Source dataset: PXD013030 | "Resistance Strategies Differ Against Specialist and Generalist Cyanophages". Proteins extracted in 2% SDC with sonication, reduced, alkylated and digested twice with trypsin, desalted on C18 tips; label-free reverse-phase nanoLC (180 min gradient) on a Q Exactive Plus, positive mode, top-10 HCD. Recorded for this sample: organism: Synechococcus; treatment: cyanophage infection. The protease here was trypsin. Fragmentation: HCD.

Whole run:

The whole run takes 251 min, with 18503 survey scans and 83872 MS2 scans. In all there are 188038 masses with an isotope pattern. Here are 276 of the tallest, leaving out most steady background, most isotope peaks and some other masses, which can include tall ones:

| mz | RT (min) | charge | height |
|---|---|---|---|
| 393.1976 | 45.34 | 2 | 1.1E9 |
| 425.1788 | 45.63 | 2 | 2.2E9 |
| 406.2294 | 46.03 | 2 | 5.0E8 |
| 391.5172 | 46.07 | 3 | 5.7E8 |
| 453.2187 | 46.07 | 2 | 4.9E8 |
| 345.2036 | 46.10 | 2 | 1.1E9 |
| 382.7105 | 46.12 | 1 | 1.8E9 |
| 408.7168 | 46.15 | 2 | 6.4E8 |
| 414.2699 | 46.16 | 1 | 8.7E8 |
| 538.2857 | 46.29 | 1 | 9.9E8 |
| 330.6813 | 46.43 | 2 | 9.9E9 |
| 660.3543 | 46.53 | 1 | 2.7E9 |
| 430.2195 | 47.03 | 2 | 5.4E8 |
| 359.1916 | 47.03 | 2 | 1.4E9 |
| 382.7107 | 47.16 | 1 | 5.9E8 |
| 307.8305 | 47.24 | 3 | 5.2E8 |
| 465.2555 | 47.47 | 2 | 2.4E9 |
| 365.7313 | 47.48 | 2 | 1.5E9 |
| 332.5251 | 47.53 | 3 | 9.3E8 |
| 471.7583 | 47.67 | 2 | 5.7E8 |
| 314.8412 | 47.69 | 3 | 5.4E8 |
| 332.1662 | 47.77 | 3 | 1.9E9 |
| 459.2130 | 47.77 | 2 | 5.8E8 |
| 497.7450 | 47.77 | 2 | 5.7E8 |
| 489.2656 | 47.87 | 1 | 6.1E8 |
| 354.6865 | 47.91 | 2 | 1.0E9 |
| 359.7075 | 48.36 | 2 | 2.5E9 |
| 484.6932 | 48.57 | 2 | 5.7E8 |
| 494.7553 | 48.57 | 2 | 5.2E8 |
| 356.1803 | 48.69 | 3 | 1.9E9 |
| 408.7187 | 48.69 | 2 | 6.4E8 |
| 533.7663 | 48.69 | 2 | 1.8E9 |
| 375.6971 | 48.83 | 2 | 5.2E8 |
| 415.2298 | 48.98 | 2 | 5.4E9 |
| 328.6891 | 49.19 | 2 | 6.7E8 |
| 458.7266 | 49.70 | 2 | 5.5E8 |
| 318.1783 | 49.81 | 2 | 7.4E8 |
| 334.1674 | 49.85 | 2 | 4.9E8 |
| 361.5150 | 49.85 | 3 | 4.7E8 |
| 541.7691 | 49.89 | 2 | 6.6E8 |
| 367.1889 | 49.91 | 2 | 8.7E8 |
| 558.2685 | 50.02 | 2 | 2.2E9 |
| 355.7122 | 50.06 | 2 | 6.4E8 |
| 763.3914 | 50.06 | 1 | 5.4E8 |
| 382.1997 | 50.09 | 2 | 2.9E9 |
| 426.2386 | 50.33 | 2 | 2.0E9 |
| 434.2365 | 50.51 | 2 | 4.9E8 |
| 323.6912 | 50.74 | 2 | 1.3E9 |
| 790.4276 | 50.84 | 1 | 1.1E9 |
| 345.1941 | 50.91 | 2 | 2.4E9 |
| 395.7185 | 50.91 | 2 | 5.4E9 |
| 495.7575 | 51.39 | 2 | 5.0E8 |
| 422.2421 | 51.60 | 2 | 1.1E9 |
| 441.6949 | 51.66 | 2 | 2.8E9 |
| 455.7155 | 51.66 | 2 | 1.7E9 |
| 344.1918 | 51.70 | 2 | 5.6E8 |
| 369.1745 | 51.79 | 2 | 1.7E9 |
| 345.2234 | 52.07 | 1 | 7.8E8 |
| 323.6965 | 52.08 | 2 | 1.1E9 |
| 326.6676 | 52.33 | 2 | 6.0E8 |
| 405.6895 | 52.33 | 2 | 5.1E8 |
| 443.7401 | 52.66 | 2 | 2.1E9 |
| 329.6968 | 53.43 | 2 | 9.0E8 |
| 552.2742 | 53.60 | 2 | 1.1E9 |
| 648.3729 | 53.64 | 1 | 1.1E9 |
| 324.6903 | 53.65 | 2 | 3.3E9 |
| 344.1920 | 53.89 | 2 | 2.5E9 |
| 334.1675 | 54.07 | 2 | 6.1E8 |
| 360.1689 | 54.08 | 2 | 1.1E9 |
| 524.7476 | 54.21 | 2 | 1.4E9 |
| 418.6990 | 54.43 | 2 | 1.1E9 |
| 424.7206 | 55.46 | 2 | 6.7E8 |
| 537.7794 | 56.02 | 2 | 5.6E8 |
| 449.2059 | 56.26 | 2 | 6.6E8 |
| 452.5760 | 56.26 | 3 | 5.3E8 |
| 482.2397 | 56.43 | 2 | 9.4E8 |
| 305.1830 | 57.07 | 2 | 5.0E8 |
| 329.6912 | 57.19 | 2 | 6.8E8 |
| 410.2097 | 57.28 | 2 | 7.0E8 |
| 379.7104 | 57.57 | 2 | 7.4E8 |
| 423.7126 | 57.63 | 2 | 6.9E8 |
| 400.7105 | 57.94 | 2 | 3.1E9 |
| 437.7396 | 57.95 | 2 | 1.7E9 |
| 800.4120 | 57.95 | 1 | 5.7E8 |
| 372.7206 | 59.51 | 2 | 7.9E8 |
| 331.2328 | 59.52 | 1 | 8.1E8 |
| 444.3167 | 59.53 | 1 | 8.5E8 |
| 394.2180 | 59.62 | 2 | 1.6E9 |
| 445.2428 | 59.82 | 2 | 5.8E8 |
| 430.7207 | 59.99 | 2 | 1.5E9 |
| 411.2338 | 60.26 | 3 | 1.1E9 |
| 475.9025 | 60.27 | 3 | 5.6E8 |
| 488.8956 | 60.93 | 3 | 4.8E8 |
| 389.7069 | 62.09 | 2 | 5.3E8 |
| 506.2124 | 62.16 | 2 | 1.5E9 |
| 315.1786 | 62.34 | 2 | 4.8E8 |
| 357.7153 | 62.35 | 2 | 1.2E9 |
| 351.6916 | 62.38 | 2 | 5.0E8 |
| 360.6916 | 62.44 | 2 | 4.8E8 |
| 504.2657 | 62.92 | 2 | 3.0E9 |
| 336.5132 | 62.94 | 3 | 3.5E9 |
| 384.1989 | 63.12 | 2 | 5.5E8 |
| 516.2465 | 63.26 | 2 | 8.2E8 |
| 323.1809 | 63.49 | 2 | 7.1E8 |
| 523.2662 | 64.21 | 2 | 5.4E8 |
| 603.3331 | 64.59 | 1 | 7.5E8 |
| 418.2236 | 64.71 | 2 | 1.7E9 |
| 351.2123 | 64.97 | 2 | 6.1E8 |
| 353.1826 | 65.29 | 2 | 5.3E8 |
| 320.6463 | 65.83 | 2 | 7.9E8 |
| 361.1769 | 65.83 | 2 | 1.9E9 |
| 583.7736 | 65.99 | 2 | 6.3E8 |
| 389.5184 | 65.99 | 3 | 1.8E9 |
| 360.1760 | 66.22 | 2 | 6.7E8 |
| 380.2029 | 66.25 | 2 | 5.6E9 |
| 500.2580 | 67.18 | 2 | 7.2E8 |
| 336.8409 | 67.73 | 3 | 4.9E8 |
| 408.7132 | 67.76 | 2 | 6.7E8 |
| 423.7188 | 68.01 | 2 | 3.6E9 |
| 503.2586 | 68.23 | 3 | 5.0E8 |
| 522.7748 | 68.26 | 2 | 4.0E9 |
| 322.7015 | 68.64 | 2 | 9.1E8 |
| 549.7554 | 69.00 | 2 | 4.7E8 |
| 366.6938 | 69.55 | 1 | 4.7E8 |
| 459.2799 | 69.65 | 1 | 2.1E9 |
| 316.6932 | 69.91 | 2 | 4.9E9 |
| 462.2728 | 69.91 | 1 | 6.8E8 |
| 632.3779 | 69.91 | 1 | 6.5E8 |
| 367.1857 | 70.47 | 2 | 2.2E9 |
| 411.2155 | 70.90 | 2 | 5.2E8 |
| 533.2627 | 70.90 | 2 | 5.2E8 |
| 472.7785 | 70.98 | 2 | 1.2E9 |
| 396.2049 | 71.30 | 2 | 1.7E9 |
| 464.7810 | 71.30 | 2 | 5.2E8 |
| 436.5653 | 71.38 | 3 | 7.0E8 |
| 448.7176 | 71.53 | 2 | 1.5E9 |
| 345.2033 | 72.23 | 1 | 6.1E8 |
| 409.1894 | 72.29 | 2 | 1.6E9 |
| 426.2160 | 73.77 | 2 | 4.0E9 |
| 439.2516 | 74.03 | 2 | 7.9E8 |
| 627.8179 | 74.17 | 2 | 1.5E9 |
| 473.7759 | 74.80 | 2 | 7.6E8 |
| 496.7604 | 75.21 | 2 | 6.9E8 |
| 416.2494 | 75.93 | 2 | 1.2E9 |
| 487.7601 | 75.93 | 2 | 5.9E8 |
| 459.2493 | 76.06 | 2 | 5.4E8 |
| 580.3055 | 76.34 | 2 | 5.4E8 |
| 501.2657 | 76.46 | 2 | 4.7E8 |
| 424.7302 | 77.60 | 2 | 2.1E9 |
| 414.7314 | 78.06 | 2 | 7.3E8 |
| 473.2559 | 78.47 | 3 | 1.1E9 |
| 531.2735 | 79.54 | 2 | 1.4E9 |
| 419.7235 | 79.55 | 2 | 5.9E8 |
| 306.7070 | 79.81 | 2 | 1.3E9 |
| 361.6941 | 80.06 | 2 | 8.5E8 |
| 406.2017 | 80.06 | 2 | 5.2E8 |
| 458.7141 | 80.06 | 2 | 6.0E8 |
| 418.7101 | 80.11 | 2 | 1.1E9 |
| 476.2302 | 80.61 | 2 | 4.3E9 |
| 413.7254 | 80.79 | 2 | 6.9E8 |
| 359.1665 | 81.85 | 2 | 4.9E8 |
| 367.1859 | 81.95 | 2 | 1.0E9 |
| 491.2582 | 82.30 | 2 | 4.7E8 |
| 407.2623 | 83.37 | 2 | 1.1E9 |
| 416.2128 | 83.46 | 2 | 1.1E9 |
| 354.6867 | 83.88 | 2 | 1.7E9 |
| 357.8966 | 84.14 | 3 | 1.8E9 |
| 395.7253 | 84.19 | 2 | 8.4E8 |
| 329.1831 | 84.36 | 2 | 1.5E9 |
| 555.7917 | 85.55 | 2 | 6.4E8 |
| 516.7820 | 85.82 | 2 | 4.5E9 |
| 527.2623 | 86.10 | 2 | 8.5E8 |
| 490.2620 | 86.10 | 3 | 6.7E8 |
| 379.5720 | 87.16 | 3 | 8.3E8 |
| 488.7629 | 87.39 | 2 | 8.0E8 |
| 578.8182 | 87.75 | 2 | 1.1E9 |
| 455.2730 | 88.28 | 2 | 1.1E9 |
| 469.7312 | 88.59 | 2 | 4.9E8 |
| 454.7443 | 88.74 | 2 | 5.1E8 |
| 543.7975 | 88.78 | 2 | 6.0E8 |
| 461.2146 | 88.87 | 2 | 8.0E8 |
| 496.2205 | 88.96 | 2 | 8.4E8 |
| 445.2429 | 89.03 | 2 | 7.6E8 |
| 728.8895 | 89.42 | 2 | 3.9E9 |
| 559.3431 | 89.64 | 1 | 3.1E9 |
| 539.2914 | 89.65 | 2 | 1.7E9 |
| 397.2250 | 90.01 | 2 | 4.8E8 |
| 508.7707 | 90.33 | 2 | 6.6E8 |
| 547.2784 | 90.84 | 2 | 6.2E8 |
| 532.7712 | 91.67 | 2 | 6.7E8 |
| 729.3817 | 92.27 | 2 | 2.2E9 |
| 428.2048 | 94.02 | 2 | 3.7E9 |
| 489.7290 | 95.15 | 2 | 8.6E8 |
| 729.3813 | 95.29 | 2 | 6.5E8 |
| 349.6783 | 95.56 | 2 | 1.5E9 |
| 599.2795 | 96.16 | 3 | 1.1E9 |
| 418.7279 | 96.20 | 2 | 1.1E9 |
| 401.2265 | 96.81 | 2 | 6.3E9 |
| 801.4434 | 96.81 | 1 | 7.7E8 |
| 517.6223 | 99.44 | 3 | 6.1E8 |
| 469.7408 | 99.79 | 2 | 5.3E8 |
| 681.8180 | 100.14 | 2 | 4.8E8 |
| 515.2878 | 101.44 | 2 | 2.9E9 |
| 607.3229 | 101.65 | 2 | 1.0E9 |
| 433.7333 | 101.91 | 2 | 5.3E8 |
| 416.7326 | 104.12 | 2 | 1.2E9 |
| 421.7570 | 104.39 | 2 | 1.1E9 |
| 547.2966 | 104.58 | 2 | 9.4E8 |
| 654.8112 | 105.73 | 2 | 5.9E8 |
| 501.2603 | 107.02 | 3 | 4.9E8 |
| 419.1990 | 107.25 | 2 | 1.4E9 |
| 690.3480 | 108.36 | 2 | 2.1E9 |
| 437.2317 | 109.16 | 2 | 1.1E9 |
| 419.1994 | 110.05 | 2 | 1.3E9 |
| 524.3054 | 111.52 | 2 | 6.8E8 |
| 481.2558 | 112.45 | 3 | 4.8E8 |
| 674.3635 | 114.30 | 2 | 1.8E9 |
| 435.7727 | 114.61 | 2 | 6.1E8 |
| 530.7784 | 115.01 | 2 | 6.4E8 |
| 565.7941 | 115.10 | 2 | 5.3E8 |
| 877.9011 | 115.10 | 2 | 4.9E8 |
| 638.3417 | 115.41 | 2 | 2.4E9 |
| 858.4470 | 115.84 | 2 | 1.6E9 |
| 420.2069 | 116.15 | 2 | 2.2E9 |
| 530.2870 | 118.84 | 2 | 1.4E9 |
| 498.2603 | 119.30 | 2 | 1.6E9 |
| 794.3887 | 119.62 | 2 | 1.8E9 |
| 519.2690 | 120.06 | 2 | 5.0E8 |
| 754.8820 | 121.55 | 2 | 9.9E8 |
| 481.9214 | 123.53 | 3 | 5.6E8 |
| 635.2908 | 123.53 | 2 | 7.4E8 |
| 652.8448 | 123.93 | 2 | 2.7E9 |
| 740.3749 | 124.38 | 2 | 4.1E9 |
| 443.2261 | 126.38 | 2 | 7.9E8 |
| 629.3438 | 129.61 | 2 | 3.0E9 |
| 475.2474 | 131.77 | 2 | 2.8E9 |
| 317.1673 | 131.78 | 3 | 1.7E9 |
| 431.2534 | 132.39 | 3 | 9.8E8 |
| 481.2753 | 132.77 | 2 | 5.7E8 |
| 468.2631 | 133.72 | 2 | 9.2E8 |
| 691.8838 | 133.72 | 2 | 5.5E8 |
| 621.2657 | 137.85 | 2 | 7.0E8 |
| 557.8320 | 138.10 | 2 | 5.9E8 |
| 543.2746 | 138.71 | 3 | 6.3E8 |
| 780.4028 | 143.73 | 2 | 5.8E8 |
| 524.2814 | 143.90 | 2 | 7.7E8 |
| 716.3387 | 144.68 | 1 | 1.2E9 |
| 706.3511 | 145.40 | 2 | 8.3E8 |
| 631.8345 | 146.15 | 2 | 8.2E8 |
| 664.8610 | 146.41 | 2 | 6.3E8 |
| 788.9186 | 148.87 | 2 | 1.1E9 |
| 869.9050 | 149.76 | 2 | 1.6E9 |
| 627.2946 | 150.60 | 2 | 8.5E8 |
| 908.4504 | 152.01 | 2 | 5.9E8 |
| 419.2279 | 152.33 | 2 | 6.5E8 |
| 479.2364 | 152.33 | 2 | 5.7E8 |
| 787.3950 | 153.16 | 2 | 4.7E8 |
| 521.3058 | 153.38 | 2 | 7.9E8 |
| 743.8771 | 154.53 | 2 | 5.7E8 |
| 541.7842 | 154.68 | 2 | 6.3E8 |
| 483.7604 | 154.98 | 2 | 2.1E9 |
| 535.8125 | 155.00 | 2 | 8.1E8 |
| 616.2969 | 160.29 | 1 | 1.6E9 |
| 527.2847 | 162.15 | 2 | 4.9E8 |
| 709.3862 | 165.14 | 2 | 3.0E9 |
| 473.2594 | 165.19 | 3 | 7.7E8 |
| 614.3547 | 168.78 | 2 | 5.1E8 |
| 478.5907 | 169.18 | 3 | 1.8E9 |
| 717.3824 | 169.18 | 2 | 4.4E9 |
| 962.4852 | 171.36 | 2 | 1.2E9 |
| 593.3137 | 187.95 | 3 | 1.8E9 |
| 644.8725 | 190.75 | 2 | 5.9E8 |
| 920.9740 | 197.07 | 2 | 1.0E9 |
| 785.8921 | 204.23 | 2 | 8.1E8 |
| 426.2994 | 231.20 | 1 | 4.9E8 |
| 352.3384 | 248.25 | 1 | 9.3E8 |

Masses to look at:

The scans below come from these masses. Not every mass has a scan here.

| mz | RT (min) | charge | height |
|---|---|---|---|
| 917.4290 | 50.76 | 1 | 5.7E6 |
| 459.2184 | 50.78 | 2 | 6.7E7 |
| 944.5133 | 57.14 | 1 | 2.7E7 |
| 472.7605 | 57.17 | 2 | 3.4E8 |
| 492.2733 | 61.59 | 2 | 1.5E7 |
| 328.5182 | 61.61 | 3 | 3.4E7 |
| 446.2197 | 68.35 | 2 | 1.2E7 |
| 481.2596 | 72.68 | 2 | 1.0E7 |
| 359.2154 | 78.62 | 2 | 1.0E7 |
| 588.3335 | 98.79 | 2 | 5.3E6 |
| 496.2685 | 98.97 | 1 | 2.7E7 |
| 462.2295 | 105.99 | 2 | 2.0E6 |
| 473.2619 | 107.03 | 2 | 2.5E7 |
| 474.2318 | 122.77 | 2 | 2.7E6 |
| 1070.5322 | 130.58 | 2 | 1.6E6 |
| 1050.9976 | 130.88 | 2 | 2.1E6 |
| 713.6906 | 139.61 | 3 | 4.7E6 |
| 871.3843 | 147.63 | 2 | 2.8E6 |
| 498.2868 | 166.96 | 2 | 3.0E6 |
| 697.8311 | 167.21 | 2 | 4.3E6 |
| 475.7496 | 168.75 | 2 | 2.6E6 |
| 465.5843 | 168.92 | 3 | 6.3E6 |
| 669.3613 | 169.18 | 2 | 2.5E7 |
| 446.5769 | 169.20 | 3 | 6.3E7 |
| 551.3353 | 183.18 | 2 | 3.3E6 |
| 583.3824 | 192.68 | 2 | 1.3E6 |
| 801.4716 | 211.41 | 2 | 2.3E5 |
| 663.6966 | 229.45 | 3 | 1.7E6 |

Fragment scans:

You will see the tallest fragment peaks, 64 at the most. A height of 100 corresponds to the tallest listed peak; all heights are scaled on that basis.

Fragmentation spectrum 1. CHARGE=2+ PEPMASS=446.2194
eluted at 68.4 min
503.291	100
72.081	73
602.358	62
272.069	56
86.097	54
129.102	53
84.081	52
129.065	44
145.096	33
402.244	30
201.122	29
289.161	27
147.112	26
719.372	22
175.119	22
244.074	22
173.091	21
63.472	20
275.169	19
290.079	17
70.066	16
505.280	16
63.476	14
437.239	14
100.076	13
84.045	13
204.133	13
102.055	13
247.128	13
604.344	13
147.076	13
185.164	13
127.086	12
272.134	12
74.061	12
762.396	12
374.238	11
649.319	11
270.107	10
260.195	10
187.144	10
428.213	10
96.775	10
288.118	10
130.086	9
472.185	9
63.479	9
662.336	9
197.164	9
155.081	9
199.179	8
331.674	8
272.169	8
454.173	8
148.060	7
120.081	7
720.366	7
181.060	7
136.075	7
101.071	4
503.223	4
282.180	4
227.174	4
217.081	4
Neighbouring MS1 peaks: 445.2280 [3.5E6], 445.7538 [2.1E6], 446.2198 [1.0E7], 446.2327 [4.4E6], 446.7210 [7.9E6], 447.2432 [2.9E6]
Plausible peptides:
1. EC(cam)VTINR [near certain]
Matched peaks: [(72.081, "immonium V"), (74.061, "immonium T"), (84.045, "immonium E-H2O"), (86.097, "immonium L/I"), (102.055, "a1"), (175.119, "y1"), (201.122, "int VT"), (272.069, "b2-H2O"), (272.134, "y2-NH3"), (289.161, "y2"), (290.079, "b2"), (402.244, "y3"), (472.185, "b4-H2O"), (503.291, "y4"), (602.358, "y5"), (762.396, "y6")]
Probable co-eluting peptide: ATDVMVAGK, 2+, precursor 446.23. Ions: y1 147.112, b2 173.091, y2 204.133, y3 275.169, b3 288.118, y4 374.238, y5 505.280, y6 604.344, y7 719.372

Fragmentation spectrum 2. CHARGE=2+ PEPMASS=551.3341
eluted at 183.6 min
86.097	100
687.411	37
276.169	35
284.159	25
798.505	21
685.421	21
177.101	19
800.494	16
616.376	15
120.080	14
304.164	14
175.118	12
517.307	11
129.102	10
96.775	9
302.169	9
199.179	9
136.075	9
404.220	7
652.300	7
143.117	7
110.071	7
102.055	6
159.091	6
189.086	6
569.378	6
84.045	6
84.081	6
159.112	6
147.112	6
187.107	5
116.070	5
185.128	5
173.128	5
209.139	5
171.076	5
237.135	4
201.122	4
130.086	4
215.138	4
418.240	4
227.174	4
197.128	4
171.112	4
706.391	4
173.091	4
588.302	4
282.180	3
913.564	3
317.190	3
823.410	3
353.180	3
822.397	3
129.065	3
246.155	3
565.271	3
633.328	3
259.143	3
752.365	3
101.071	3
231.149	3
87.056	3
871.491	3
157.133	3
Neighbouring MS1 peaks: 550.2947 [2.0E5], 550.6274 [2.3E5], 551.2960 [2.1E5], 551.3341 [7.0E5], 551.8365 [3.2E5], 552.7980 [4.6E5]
Plausible peptides:
1. STLIAVLSAAR [near certain]
Matched peaks: [(86.097, "immonium L/I"), (143.117, "int AV-CO"), (157.133, "int IA-CO"), (171.076, "b2-H2O"), (171.112, "int AV"), (173.128, "int LS-CO"), (175.118, "y1"), (185.128, "int IA"), (189.086, "b2"), (197.128, "int TL-H2O"), (199.179, "int LI-CO"), (201.122, "int LS"), (215.138, "int TL"), (227.174, "int LI"), (246.155, "y2"), (284.159, "b3-H2O"), (302.169, "b3"), (317.190, "y3"), (404.220, "y4"), (517.307, "y5"), (616.376, "y6"), (687.411, "y7"), (800.494, "y8")]

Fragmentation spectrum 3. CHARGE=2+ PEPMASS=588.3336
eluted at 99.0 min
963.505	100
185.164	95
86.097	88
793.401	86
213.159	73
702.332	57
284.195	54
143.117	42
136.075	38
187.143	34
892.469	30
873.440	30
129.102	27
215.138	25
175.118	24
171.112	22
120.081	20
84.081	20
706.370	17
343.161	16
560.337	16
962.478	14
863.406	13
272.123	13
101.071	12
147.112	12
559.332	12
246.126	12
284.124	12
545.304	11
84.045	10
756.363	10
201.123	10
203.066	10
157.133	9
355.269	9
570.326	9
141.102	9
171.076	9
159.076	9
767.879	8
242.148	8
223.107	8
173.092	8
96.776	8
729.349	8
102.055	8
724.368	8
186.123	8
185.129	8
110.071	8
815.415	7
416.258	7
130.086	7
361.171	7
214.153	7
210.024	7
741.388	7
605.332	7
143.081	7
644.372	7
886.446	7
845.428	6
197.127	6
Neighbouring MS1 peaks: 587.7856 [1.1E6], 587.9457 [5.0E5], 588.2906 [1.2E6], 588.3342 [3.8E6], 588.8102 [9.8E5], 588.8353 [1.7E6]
Plausible peptides:
1. LVAVSTTETVR [near certain]
Matched peaks: [(84.045, "immonium E-H2O"), (86.097, "immonium L/I"), (102.055, "immonium E"), (143.117, "int VA-CO"), (171.112, "int VA"), (175.118, "y1"), (185.164, "a2"), (201.123, "int TV"), (213.159, "b2"), (284.195, "b3"), (706.370, "y6"), (793.401, "y7"), (892.469, "y8"), (963.505, "y9")]

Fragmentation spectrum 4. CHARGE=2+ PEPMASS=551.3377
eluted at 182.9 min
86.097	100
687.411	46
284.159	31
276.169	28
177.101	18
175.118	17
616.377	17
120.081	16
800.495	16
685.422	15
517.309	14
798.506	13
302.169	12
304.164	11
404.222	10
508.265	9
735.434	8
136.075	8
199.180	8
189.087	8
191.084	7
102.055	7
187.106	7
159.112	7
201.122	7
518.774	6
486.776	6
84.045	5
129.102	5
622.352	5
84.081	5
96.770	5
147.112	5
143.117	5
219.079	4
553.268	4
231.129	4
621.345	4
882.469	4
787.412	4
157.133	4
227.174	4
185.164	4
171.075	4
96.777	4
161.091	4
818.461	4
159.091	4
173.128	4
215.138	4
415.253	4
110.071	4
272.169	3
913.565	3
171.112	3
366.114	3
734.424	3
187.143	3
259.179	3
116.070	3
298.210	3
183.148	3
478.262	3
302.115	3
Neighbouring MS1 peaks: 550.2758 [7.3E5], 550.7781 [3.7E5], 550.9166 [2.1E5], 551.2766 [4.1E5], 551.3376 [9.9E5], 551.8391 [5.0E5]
The same precursor as scan 2. The peaks in common include that scan's b2, b3, y1, y4, y5, y6, y7 and y8.
Plausible peptides:
1. STLIAVLSAAR [very likely]
Matched peaks: [(86.097, "immonium L/I"), (143.117, "int AV-CO"), (161.091, "a2"), (171.075, "b2-H2O"), (171.112, "int AV"), (173.128, "int LS-CO"), (175.118, "y1"), (187.143, "int TL-CO"), (189.087, "b2"), (199.180, "int LI-CO"), (201.122, "int LS"), (215.138, "int TL"), (227.174, "int LI"), (284.159, "b3-H2O"), (298.210, "int LIA"), (302.169, "b3"), (404.222, "y4"), (415.253, "b4"), (517.309, "y5"), (616.377, "y6"), (687.411, "y7"), (800.495, "y8")]

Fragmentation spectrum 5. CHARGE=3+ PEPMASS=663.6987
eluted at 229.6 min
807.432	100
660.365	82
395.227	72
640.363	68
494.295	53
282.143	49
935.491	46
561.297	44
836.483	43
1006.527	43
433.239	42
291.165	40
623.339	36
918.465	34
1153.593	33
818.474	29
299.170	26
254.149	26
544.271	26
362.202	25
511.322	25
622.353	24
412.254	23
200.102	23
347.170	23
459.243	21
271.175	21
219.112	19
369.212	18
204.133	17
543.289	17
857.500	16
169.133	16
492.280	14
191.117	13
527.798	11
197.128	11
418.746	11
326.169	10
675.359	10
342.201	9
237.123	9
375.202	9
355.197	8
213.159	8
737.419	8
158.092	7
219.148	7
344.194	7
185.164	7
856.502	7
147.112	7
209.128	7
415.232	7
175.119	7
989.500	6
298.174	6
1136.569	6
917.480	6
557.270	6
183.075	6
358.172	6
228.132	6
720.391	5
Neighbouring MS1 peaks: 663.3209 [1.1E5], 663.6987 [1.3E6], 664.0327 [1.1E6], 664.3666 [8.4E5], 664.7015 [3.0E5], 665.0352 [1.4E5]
Plausible peptides:
1. (cam)-QILVEPVFAQFVQAASGK [toss-up]
Matched peaks: [(147.112, "y1"), (158.092, "a1"), (169.133, "int PV-CO"), (185.164, "int LV-CO"), (191.117, "int FA-CO"), (197.128, "int PV"), (200.102, "int AQ"), (204.133, "y2"), (213.159, "int LV"), (219.112, "int FA"), (228.132, "int VQ"), (271.175, "a2"), (282.143, "b2-NH3"), (291.165, "y3"), (299.170, "b2"), (326.169, "int VEP"), (342.201, "int LVE"), (344.194, "y4-H2O"), (347.170, "int FAQ"), (358.172, "int QAAS"), (362.202, "y4"), (375.202, "int QFV"), (395.227, "b3-NH3"), (412.254, "b3"), (415.232, "y5-H2O"), (433.239, "y5"), (459.243, "y9-H2O++"), (494.295, "b4-NH3"), (511.322, "b4"), (543.289, "y6-H2O"), (544.271, "y6-NH3"), (561.297, "y6"), (622.353, "b5-H2O"), (623.339, "b5-NH3"), (640.363, "b5"), (660.365, "y7"), (675.359, "y13++"), (720.391, "b6-NH3"), (737.419, "b6"), (807.432, "y8"), (818.474, "b7-H2O"), (836.483, "b7"), (917.480, "y9-H2O"), (918.465, "y9-NH3"), (935.491, "y9"), (989.500, "y10-NH3"), (1006.527, "y10"), (1136.569, "y11-NH3"), (1153.593, "y11")]

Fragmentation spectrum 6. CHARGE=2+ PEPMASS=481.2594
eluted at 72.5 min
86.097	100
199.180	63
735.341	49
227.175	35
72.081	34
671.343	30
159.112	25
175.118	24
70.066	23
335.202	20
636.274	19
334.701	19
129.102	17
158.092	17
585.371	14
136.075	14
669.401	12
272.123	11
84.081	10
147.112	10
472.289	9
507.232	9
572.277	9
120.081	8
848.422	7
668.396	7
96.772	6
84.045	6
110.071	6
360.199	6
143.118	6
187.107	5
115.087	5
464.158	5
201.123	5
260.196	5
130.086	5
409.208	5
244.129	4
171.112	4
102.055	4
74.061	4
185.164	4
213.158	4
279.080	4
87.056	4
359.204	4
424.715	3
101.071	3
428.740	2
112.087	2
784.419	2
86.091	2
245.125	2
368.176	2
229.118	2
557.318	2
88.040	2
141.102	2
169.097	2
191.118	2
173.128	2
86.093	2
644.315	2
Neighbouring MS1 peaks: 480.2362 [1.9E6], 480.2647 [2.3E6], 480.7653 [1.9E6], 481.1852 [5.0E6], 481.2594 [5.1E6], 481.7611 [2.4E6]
Plausible peptides:
1. IIVEM(ox)GGAR [near certain]
Matched peaks: [(72.081, "immonium V"), (84.045, "immonium E-H2O"), (86.097, "immonium L/I"), (102.055, "immonium E"), (112.087, "immonium R-NH3"), (158.092, "y1-NH3"), (175.118, "y1"), (185.164, "int IV-CO"), (199.180, "a2"), (201.123, "int VE-CO"), (213.158, "int IV"), (227.175, "b2"), (229.118, "int VE"), (360.199, "y4"), (368.176, "y7++"), (424.715, "y8++"), (507.232, "y5"), (572.277, "y6-CH4SO"), (636.274, "y6"), (671.343, "y7-CH4SO"), (735.341, "y7"), (848.422, "y8")]

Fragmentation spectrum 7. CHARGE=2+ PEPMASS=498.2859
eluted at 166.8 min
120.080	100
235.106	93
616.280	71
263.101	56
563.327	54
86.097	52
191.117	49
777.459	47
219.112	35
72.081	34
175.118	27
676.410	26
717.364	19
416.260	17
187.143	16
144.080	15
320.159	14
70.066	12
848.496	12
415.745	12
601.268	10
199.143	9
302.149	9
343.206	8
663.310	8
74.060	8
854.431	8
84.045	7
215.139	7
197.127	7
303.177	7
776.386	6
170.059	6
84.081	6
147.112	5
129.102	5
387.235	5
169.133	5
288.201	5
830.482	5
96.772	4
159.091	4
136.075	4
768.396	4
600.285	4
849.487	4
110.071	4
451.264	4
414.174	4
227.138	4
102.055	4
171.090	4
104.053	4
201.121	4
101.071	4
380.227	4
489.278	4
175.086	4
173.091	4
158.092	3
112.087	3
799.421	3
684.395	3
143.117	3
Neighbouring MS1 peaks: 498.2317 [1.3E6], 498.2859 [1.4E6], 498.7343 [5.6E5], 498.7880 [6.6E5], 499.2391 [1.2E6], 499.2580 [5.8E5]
Plausible peptides:
1. FATLFLQR [near certain]
Matched peaks: [(74.060, "immonium T"), (84.045, "immonium Q-NH3"), (86.097, "immonium L/I"), (101.071, "immonium Q"), (112.087, "immonium R-NH3"), (120.080, "immonium F"), (158.092, "y1-NH3"), (173.091, "int AT"), (175.118, "y1"), (187.143, "int TL-CO"), (191.117, "a2"), (197.127, "int TL-H2O"), (215.139, "int TL"), (219.112, "b2"), (302.149, "b3-H2O"), (303.177, "y2"), (320.159, "b3"), (380.227, "y6-H2O++"), (415.745, "y7-H2O++"), (416.260, "y3"), (489.278, "precursor-H2O++"), (563.327, "y4"), (676.410, "y5"), (777.459, "y6"), (830.482, "y7-H2O"), (848.496, "y7")]

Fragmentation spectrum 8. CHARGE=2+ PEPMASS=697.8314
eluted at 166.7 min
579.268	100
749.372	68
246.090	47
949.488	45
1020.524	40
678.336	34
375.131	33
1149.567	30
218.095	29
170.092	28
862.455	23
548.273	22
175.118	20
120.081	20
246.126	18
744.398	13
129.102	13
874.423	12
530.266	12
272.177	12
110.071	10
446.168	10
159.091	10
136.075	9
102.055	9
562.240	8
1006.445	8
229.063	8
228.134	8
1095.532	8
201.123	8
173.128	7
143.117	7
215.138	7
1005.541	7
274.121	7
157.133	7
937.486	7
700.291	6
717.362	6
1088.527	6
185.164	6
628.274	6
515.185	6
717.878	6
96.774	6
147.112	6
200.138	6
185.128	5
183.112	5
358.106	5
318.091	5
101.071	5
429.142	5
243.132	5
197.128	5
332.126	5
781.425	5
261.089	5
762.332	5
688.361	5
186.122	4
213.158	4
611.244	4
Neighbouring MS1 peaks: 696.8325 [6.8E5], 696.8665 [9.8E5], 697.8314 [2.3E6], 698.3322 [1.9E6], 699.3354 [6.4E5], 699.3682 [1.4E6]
Plausible peptides:
1. NMEASLAVPC(cam)FR [near certain]
Matched peaks: [(102.055, "immonium E"), (120.081, "immonium F"), (157.133, "int LA-CO"), (173.128, "int SL-CO"), (175.118, "y1"), (183.112, "int SL-H2O"), (185.128, "int LA"), (197.128, "int VP"), (201.123, "int SL"), (218.095, "a2"), (229.063, "b2-NH3"), (246.090, "b2"), (261.089, "int ME"), (332.126, "int MEA"), (358.106, "b3-NH3"), (375.131, "b3"), (429.142, "b4-NH3"), (446.168, "b4"), (515.185, "b5-H2O"), (562.240, "y4-NH3"), (579.268, "y4"), (628.274, "b6-H2O"), (678.336, "y5"), (700.291, "b7-NH3"), (749.372, "y6"), (862.455, "y7"), (949.488, "y8"), (1020.524, "y9"), (1149.567, "y10")]

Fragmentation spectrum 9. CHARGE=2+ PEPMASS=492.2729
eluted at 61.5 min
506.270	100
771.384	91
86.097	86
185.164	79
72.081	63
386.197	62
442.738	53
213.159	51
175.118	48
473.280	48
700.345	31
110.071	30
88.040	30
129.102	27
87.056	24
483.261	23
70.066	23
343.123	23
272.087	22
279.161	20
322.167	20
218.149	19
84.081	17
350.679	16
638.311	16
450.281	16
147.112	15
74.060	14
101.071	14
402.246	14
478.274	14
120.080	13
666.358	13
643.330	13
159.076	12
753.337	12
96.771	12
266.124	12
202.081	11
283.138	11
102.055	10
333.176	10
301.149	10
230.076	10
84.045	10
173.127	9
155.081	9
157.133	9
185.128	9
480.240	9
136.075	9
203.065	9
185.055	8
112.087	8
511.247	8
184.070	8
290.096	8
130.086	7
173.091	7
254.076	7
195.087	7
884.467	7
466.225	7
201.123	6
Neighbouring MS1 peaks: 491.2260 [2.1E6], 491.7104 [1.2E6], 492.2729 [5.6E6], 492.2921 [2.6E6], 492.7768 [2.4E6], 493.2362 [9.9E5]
Plausible peptides:
1. VLAGHPAYR [near certain]
Matched peaks: [(70.066, "immonium P"), (72.081, "immonium V"), (86.097, "immonium L/I"), (110.071, "immonium H"), (112.087, "immonium R-NH3"), (136.075, "immonium Y"), (157.133, "int LA-CO"), (175.118, "y1"), (185.128, "int LA"), (185.164, "a2"), (195.087, "int GH"), (213.159, "b2"), (266.124, "int AGH"), (279.161, "b6-H2O++"), (322.167, "y5++"), (350.679, "y6++"), (386.197, "y7++"), (442.738, "y8++"), (450.281, "a5"), (478.274, "b5"), (506.270, "y4"), (643.330, "y5"), (700.345, "y6"), (771.384, "y7"), (884.467, "y8")]

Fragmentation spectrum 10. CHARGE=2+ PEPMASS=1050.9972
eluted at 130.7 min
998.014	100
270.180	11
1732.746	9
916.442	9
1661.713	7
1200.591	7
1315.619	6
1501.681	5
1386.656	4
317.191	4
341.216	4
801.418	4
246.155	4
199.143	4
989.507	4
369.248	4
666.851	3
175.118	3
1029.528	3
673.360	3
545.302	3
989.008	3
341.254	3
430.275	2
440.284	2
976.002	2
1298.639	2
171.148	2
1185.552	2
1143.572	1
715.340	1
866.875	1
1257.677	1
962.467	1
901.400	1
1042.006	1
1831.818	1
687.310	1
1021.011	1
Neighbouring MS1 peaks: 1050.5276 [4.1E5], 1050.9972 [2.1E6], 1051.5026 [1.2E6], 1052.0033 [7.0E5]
Plausible peptides:
1. VVAVAC(cam)DADGNIDQQDLAAR [near certain]
Matched peaks: [(171.148, "a2"), (175.118, "y1"), (199.143, "b2"), (246.155, "y2"), (270.180, "b3"), (317.191, "y3"), (341.216, "int VAVA"), (341.254, "a4"), (369.248, "b4"), (430.275, "y4"), (440.284, "b5"), (545.302, "y5"), (673.360, "y6"), (715.340, "b7"), (801.418, "y7"), (866.875, "y16++"), (901.400, "b9"), (916.442, "y8"), (1029.528, "y9"), (1143.572, "y10"), (1185.552, "b12"), (1200.591, "y11"), (1315.619, "y12"), (1386.656, "y13"), (1501.681, "y14"), (1661.713, "y15"), (1732.746, "y16"), (1831.818, "y17")]

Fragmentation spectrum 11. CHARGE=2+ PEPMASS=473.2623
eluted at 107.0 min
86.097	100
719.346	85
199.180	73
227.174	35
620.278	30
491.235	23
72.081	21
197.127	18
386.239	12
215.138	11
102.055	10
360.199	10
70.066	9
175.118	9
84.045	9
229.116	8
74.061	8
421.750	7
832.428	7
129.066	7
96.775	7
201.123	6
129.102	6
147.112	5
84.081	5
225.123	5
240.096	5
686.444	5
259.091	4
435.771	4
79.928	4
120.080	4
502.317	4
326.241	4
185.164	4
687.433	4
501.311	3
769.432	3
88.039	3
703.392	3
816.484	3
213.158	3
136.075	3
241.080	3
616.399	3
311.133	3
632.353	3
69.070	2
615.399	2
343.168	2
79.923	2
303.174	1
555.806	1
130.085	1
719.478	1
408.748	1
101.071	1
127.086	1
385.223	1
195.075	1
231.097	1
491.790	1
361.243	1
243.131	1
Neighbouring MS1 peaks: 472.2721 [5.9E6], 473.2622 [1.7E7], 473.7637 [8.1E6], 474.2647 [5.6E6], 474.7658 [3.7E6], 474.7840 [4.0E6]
Compared with scan 6, this peptide measures about 15.99 Da lighter. Shared peaks include scan 6's b2, y1 and y4. Shifted by that mass: that scan's y5 to 491.235, y6 to 620.278, y7 to 719.346, y8 to 832.428.
Plausible peptides:
1. IIVEMGGAR [near certain]
Matched peaks: [(72.081, "immonium V"), (84.045, "immonium E-H2O"), (86.097, "immonium L/I"), (101.071, "int GA-CO"), (102.055, "immonium E"), (129.066, "int GA"), (175.118, "y1"), (185.164, "int IV-CO"), (199.180, "a2"), (201.123, "int VE-CO"), (213.158, "int IV"), (227.174, "b2"), (229.116, "int VE"), (303.174, "y3"), (326.241, "b3"), (343.168, "y4-NH3"), (360.199, "y4"), (491.235, "y5"), (620.278, "y6"), (719.346, "y7"), (832.428, "y8")]

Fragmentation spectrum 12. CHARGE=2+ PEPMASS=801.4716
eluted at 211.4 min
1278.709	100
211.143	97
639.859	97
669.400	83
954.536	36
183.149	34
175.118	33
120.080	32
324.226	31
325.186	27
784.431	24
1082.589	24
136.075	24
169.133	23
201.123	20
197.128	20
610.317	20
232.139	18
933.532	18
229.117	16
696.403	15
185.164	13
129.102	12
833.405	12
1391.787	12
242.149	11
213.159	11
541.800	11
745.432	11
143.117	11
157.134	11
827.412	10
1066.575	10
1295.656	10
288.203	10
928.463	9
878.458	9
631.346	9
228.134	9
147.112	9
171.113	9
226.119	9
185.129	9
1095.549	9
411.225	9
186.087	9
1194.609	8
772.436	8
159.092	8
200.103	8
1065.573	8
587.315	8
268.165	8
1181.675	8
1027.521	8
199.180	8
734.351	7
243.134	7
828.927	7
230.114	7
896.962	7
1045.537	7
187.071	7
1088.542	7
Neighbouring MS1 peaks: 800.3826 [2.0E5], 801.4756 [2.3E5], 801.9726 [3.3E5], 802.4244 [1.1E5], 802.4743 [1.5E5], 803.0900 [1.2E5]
Plausible peptides:
1. LPIPVQGLDPLLNGR [near certain]
Matched peaks: [(143.117, "int GL-CO"), (169.133, "int PV-CO"), (171.113, "int GL"), (175.118, "y1"), (183.149, "a2"), (186.087, "int QG"), (197.128, "int PV"), (201.123, "int LD-CO"), (211.143, "b2"), (228.134, "int VQ"), (229.117, "int LD"), (232.139, "y2"), (324.226, "b3"), (325.186, "int PVQ"), (541.800, "y10++"), (610.317, "int PVQGLD"), (631.346, "y12-NH3++"), (639.859, "y12++"), (669.400, "y6"), (696.403, "y13++"), (784.431, "y7"), (933.532, "b9"), (954.536, "y9"), (1065.573, "y10-NH3"), (1066.575, "y10-NH3 iso1"), (1082.589, "y10"), (1278.709, "y12"), (1391.787, "y13")]

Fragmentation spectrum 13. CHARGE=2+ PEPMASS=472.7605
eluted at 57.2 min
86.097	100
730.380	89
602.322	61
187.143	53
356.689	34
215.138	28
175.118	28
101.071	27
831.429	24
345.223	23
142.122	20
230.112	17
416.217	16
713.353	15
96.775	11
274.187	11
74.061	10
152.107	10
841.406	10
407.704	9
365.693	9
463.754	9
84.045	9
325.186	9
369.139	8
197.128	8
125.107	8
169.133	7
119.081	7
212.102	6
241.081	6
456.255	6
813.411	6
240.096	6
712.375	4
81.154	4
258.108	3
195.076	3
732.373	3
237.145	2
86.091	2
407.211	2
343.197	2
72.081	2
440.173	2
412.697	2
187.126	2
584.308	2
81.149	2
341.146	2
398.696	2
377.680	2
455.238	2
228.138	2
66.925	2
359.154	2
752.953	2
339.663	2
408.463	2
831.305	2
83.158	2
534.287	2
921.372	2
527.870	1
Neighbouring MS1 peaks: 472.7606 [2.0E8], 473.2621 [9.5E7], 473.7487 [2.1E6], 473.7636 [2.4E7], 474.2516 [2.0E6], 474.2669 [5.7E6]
Plausible peptides:
1. LTQEQAVR [near certain]
Matched peaks: [(72.081, "immonium V"), (74.061, "immonium T"), (84.045, "immonium E-H2O"), (86.097, "immonium L/I"), (101.071, "immonium Q"), (175.118, "y1"), (187.143, "a2"), (197.128, "b2-H2O"), (212.102, "int TQ-H2O"), (215.138, "b2"), (230.112, "int TQ"), (237.145, "y4++"), (240.096, "int QE-H2O"), (258.108, "int QE"), (274.187, "y2"), (325.186, "b3-H2O"), (341.146, "int TQE-H2O"), (343.197, "b3"), (345.223, "y3"), (356.689, "y6-H2O++"), (359.154, "int TQE"), (365.693, "y6++"), (407.211, "y7-H2O++"), (407.704, "y7-NH3++"), (416.217, "y7++"), (456.255, "y4-NH3"), (463.754, "precursor-H2O++"), (584.308, "y5-H2O"), (602.322, "y5"), (712.375, "y6-H2O"), (713.353, "y6-NH3"), (730.380, "y6"), (813.411, "y7-H2O"), (831.429, "y7")]

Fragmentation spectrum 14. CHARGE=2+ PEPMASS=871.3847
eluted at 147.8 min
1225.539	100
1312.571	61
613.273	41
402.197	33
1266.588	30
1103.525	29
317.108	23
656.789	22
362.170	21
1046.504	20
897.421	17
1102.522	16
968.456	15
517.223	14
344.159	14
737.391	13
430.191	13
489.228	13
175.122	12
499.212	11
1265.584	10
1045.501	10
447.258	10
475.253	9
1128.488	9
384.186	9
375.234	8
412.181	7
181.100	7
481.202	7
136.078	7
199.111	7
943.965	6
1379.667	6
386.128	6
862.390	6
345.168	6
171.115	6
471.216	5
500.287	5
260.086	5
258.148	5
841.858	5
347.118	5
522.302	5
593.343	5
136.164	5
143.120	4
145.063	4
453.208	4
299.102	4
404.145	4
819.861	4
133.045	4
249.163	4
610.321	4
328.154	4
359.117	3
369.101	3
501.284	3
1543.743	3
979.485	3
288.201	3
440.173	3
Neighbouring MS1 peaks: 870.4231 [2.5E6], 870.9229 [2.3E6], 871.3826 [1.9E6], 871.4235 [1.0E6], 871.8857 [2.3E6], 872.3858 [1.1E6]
Plausible peptides:
1. SGDGISPC(cam)AC(cam)GSAFSLR [near certain]
Matched peaks: [(260.086, "b3"), (288.201, "y2"), (317.108, "b4"), (375.234, "y3"), (402.197, "a5"), (412.181, "b5-H2O"), (430.191, "b5"), (489.228, "a6"), (499.212, "b6-H2O"), (517.223, "b6"), (522.302, "y4"), (593.343, "y5"), (613.273, "y11++"), (656.789, "y12++"), (737.391, "y7"), (897.421, "y8"), (968.456, "y9"), (1128.488, "y10"), (1225.539, "y11"), (1312.571, "y12")]

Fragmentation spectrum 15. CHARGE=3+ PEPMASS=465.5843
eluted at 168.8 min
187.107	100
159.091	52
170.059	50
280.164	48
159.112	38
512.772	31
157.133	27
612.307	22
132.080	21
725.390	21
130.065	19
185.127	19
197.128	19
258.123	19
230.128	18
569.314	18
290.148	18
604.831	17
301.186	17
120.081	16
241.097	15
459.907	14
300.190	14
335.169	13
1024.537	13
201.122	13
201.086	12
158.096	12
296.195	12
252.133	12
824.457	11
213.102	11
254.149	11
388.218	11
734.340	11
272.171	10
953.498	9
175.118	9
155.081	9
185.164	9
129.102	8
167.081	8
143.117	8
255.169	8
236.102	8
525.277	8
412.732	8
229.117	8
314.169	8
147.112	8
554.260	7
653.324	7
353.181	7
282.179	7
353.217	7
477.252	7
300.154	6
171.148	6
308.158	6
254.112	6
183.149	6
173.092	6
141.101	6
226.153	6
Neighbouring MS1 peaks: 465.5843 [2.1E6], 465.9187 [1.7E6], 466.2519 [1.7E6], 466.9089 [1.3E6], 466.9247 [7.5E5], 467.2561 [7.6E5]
Plausible peptides: unassigned

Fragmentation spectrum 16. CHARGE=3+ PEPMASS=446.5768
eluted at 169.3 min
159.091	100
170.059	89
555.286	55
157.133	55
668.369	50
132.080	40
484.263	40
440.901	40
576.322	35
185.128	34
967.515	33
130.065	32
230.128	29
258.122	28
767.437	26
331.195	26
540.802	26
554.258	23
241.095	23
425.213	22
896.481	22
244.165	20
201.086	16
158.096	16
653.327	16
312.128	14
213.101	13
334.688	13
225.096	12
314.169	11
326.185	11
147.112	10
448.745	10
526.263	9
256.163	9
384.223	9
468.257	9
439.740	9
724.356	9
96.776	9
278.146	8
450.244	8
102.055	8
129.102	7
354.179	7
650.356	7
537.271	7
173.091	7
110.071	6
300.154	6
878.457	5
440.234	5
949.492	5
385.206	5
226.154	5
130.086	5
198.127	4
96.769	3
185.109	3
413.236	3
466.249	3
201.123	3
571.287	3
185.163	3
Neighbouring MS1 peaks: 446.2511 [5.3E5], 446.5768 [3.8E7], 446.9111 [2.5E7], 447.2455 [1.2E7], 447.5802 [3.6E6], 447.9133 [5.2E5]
Plausible peptides:
1. WAIAEVLSHSPK [near certain]
Matched peaks: [(102.055, "immonium E"), (110.071, "immonium H"), (129.102, "y1-H2O"), (130.086, "y1-NH3"), (147.112, "y1"), (157.133, "int AI-CO"), (159.091, "immonium W"), (173.091, "int AE-CO"), (185.128, "int AI"), (201.086, "int AE"), (201.123, "int LS"), (225.096, "int SH"), (226.154, "y2-H2O"), (230.128, "a2"), (244.165, "y2"), (256.163, "int AIA"), (258.122, "b2"), (278.146, "y5++"), (300.154, "int AEV"), (312.128, "int SHS"), (314.169, "y3-NH3"), (331.195, "y3"), (334.688, "y6++"), (384.223, "y7++"), (385.206, "int AIAE"), (413.236, "int IAEV"), (425.213, "int LSHS"), (439.740, "y8-H2O++"), (440.234, "y8-NH3++"), (440.901, "precursor-NH3+++"), (448.745, "y8++"), (450.244, "y4-H2O"), (468.257, "y4"), (484.263, "y9++"), (537.271, "y5-H2O"), (540.802, "y10++"), (555.286, "y5"), (571.287, "b5"), (576.322, "y11++"), (650.356, "y6-H2O"), (668.369, "y6"), (767.437, "y7"), (896.481, "y8"), (967.515, "y9")]

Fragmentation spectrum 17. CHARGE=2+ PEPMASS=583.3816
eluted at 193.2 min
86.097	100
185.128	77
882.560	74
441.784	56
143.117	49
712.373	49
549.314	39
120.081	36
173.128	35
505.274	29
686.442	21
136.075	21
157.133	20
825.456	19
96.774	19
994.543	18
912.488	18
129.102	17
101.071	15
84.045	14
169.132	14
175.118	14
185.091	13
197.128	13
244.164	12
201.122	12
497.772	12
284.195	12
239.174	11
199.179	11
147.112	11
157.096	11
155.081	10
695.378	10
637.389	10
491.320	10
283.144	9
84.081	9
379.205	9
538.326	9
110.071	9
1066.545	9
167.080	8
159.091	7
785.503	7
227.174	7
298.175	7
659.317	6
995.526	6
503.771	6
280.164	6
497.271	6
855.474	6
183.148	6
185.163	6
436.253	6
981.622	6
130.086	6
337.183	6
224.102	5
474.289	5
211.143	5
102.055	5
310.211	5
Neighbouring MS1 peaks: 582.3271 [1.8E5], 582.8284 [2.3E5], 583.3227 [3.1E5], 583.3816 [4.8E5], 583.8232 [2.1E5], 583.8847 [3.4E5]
Plausible peptides: unknown

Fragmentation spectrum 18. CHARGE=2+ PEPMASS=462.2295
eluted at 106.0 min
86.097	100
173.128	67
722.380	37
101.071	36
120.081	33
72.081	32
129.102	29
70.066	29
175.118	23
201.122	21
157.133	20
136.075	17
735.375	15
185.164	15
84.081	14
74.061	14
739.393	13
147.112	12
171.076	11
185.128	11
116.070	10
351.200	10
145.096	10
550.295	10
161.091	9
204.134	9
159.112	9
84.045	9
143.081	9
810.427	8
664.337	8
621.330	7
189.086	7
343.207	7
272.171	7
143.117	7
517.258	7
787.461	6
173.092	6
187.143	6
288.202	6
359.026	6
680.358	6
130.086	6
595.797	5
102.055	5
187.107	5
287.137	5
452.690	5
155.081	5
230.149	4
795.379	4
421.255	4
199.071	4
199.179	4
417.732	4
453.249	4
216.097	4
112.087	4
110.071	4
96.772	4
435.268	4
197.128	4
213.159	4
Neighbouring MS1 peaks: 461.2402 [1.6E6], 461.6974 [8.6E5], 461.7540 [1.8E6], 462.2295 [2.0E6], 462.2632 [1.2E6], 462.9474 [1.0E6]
Plausible peptides:
1. (cam)-ADDTIFGK [toss-up]
Matched peaks: [(74.061, "immonium T"), (84.081, "immonium K-NH3"), (86.097, "immonium L/I"), (101.071, "a1"), (120.081, "immonium F"), (129.102, "y1-H2O"), (130.086, "y1-NH3"), (147.112, "y1"), (187.107, "y2-NH3"), (204.134, "y2"), (216.097, "a2"), (351.200, "y3"), (680.358, "y6"), (795.379, "y7")]

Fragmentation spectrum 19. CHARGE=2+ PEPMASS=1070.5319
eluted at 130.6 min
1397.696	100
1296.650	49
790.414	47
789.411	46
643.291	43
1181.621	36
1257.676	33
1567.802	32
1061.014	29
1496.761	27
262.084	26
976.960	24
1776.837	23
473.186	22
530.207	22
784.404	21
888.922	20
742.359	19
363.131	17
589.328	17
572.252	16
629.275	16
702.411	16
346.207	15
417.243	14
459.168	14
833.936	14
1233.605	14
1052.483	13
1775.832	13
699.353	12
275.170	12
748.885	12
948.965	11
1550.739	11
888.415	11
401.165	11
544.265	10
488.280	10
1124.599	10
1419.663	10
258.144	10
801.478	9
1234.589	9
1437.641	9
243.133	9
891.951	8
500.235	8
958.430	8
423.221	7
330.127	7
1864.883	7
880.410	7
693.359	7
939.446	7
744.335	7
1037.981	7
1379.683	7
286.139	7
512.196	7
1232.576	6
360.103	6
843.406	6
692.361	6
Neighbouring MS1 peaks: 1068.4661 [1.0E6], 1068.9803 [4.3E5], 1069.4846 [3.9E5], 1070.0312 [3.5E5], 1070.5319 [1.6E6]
Plausible peptides:
1. IEDDVAVTN(deam)GGHEVLTAAAQK at M+1 [very likely]
Matched peaks: [(243.133, "b2"), (258.144, "y2-NH3"), (275.170, "y2"), (286.139, "int DVA"), (330.127, "int DDV"), (346.207, "y3"), (360.103, "int EDD"), (401.165, "int DDVA"), (417.243, "y4"), (459.168, "int EDDV"), (473.186, "b4"), (488.280, "y5"), (572.252, "b5"), (589.328, "y6"), (643.291, "b6"), (699.353, "y14++"), (702.411, "y7"), (742.359, "b7"), (748.885, "y15++"), (784.404, "y16++"), (801.478, "y8"), (833.936, "y17++"), (843.406, "b8"), (888.415, "b18-H2O++"), (888.922, "b18-NH3++"), (948.965, "y19++"), (958.430, "b9"), (1061.014, "precursor-H2O++"), (1124.599, "y11"), (1181.621, "y12"), (1296.650, "y13"), (1379.683, "y14-H2O"), (1397.696, "y14"), (1437.641, "b14"), (1496.761, "y15"), (1550.739, "b15"), (1567.802, "y16"), (1775.832, "b18-H2O"), (1776.837, "b18-H2O iso1"), (1864.883, "b19")]

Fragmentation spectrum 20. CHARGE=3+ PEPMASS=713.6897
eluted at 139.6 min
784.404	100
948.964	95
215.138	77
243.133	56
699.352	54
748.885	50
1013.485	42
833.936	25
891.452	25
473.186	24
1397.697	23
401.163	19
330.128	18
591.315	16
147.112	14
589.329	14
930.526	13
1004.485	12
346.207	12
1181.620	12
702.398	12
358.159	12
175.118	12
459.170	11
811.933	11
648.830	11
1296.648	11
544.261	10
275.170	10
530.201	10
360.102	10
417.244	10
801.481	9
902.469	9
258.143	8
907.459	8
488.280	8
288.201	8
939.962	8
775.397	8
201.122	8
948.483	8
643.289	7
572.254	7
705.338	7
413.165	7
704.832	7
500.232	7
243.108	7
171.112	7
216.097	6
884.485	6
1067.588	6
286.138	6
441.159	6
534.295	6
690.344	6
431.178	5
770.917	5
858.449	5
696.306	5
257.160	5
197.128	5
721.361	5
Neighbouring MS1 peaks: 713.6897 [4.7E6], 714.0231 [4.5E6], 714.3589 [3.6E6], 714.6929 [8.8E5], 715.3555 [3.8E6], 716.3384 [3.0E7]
Plausible peptides:
1. IEDDVAVTN(deam)GGHEVLTAAAQK [near certain]
Matched peaks: [(147.112, "y1"), (171.112, "int VA"), (201.122, "int VT"), (215.138, "a2"), (243.133, "b2"), (257.160, "y2-H2O"), (258.143, "y2-NH3"), (275.170, "y2"), (286.138, "int DVA"), (330.128, "int DDV"), (346.207, "y3"), (358.159, "b3"), (360.102, "int EDD"), (401.163, "int DDVA"), (417.244, "y4"), (459.170, "int EDDV"), (473.186, "b4"), (488.280, "y5"), (534.295, "y10++"), (544.261, "a5"), (572.254, "b5"), (589.329, "y6"), (591.315, "y12++"), (643.289, "b6"), (648.830, "y13++"), (690.344, "y14-H2O++"), (699.352, "y14++"), (748.885, "y15++"), (775.397, "y16-H2O++"), (784.404, "y16++"), (801.481, "y8"), (833.936, "y17++"), (891.452, "y18++"), (930.526, "y9"), (939.962, "y19-H2O++"), (948.964, "y19++"), (1004.485, "y20-H2O++"), (1013.485, "y20++"), (1067.588, "y10"), (1181.620, "y12"), (1296.648, "y13"), (1397.697, "y14")]

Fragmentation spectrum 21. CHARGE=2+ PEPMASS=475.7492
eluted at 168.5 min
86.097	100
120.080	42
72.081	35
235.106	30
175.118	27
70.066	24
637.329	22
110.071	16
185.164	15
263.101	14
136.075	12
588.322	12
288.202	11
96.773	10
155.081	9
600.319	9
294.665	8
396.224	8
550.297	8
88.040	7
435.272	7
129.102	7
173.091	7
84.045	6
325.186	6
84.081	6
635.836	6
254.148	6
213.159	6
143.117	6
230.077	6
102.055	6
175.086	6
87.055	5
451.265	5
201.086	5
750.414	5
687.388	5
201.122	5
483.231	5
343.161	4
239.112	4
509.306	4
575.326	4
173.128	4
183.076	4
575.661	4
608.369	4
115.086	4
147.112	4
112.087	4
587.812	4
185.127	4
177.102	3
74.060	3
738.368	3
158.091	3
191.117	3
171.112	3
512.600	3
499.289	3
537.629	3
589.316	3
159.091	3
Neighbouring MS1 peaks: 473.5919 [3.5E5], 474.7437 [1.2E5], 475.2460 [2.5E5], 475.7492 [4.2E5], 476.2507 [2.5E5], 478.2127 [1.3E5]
Plausible peptides:
1. EALSDFLR [near certain]
Matched peaks: [(84.045, "immonium E-H2O"), (86.097, "immonium L/I"), (88.040, "immonium D"), (102.055, "a1"), (112.087, "immonium R-NH3"), (120.080, "immonium F"), (158.091, "y1-NH3"), (173.091, "a2"), (175.118, "y1"), (183.076, "b2-H2O"), (201.086, "b2"), (288.202, "y2"), (435.272, "y3"), (550.297, "y4"), (637.329, "y5"), (750.414, "y6")]

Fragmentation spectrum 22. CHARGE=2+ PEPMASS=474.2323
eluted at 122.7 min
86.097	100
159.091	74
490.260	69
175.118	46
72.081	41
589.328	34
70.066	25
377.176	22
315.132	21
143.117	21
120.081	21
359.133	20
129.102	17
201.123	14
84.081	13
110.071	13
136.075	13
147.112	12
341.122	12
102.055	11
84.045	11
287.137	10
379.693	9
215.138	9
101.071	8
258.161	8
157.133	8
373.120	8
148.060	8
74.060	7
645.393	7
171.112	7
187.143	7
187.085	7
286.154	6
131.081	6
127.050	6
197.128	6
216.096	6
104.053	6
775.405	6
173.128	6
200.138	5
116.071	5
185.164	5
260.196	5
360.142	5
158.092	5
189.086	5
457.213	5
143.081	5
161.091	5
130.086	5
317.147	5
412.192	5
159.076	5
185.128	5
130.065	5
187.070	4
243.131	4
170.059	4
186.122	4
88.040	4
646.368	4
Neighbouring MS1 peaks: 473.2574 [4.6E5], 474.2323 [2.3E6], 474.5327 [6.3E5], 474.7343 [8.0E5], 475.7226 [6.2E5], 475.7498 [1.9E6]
Plausible peptides:
1. GDWVISDR [near certain]
Matched peaks: [(72.081, "immonium V"), (86.097, "immonium L/I"), (88.040, "immonium D"), (158.092, "y1-NH3"), (159.091, "immonium W"), (173.128, "int IS-CO"), (175.118, "y1"), (201.123, "int IS"), (258.161, "int WV-CO"), (286.154, "int WV"), (341.122, "b3-H2O"), (359.133, "b3"), (377.176, "y3"), (379.693, "y6-NH3++"), (490.260, "y4"), (589.328, "y5"), (775.405, "y6")]

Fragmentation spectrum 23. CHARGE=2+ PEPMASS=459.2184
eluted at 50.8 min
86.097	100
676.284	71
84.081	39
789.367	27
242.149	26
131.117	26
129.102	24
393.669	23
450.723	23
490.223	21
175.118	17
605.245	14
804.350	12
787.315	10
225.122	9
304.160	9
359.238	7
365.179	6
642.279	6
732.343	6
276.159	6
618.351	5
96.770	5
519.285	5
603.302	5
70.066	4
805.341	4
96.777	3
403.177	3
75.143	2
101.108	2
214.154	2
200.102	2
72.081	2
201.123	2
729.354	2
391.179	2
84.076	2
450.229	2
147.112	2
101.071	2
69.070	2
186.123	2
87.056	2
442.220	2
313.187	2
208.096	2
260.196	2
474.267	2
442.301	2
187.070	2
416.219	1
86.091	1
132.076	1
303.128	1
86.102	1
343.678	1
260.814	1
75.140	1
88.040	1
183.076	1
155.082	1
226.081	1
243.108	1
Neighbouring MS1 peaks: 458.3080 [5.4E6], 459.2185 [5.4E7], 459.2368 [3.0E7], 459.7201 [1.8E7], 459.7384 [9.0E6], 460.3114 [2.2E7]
Plausible peptides:
1. IQADGEER [near certain]
Matched peaks: [(86.097, "immonium L/I"), (88.040, "immonium D"), (101.071, "immonium Q"), (175.118, "y1"), (187.070, "int AD"), (200.102, "int QA"), (214.154, "a2"), (225.122, "b2-NH3"), (242.149, "b2"), (303.128, "y5++"), (304.160, "y2"), (313.187, "b3"), (393.669, "y7-H2O++"), (490.223, "y4"), (605.245, "y5"), (676.284, "y6"), (787.315, "y7-NH3"), (804.350, "y7")]
Probable co-eluting peptide: KGEEDLAR, 2+, precursor 459.24. Ions: b2 186.123, y3 359.238, y4 474.267, y5 603.302, y7 789.367

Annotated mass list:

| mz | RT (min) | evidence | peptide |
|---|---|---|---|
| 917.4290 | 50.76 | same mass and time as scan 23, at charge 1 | IQADGEER |
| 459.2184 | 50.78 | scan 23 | IQADGEER |
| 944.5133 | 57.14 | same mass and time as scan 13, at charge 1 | LTQEQAVR |
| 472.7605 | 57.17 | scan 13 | LTQEQAVR |
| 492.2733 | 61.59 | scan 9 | VLAGHPAYR |
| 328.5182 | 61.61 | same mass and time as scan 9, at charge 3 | VLAGHPAYR |
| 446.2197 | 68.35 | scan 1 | EC(cam)VTINR |
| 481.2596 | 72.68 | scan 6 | IIVEM(ox)GGAR |
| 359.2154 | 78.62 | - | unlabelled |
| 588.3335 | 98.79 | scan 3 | LVAVSTTETVR |
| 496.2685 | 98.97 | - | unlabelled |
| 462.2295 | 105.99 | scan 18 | (cam)-ADDTIFGK (only a guess) |
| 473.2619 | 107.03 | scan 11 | IIVEMGGAR |
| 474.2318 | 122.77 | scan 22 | GDWVISDR |
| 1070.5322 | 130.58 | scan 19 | IEDDVAVTN(deam)GGHEVLTAAAQK at M+1 |
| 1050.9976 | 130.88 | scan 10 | VVAVAC(cam)DADGNIDQQDLAAR |
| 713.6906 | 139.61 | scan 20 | IEDDVAVTN(deam)GGHEVLTAAAQK |
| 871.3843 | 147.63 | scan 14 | SGDGISPC(cam)AC(cam)GSAFSLR |
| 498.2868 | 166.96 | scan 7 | FATLFLQR |
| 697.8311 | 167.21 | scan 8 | NMEASLAVPC(cam)FR |
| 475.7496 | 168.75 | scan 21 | EALSDFLR |
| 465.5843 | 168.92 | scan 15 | unlabelled |
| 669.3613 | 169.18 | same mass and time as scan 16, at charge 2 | WAIAEVLSHSPK |
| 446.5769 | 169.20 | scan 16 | WAIAEVLSHSPK |
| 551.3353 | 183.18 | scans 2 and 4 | STLIAVLSAAR |
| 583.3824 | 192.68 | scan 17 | unlabelled |
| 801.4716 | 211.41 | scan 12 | LPIPVQGLDPLLNGR |
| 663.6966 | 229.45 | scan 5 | (cam)-QILVEPVFAQFVQAASGK (only a guess) |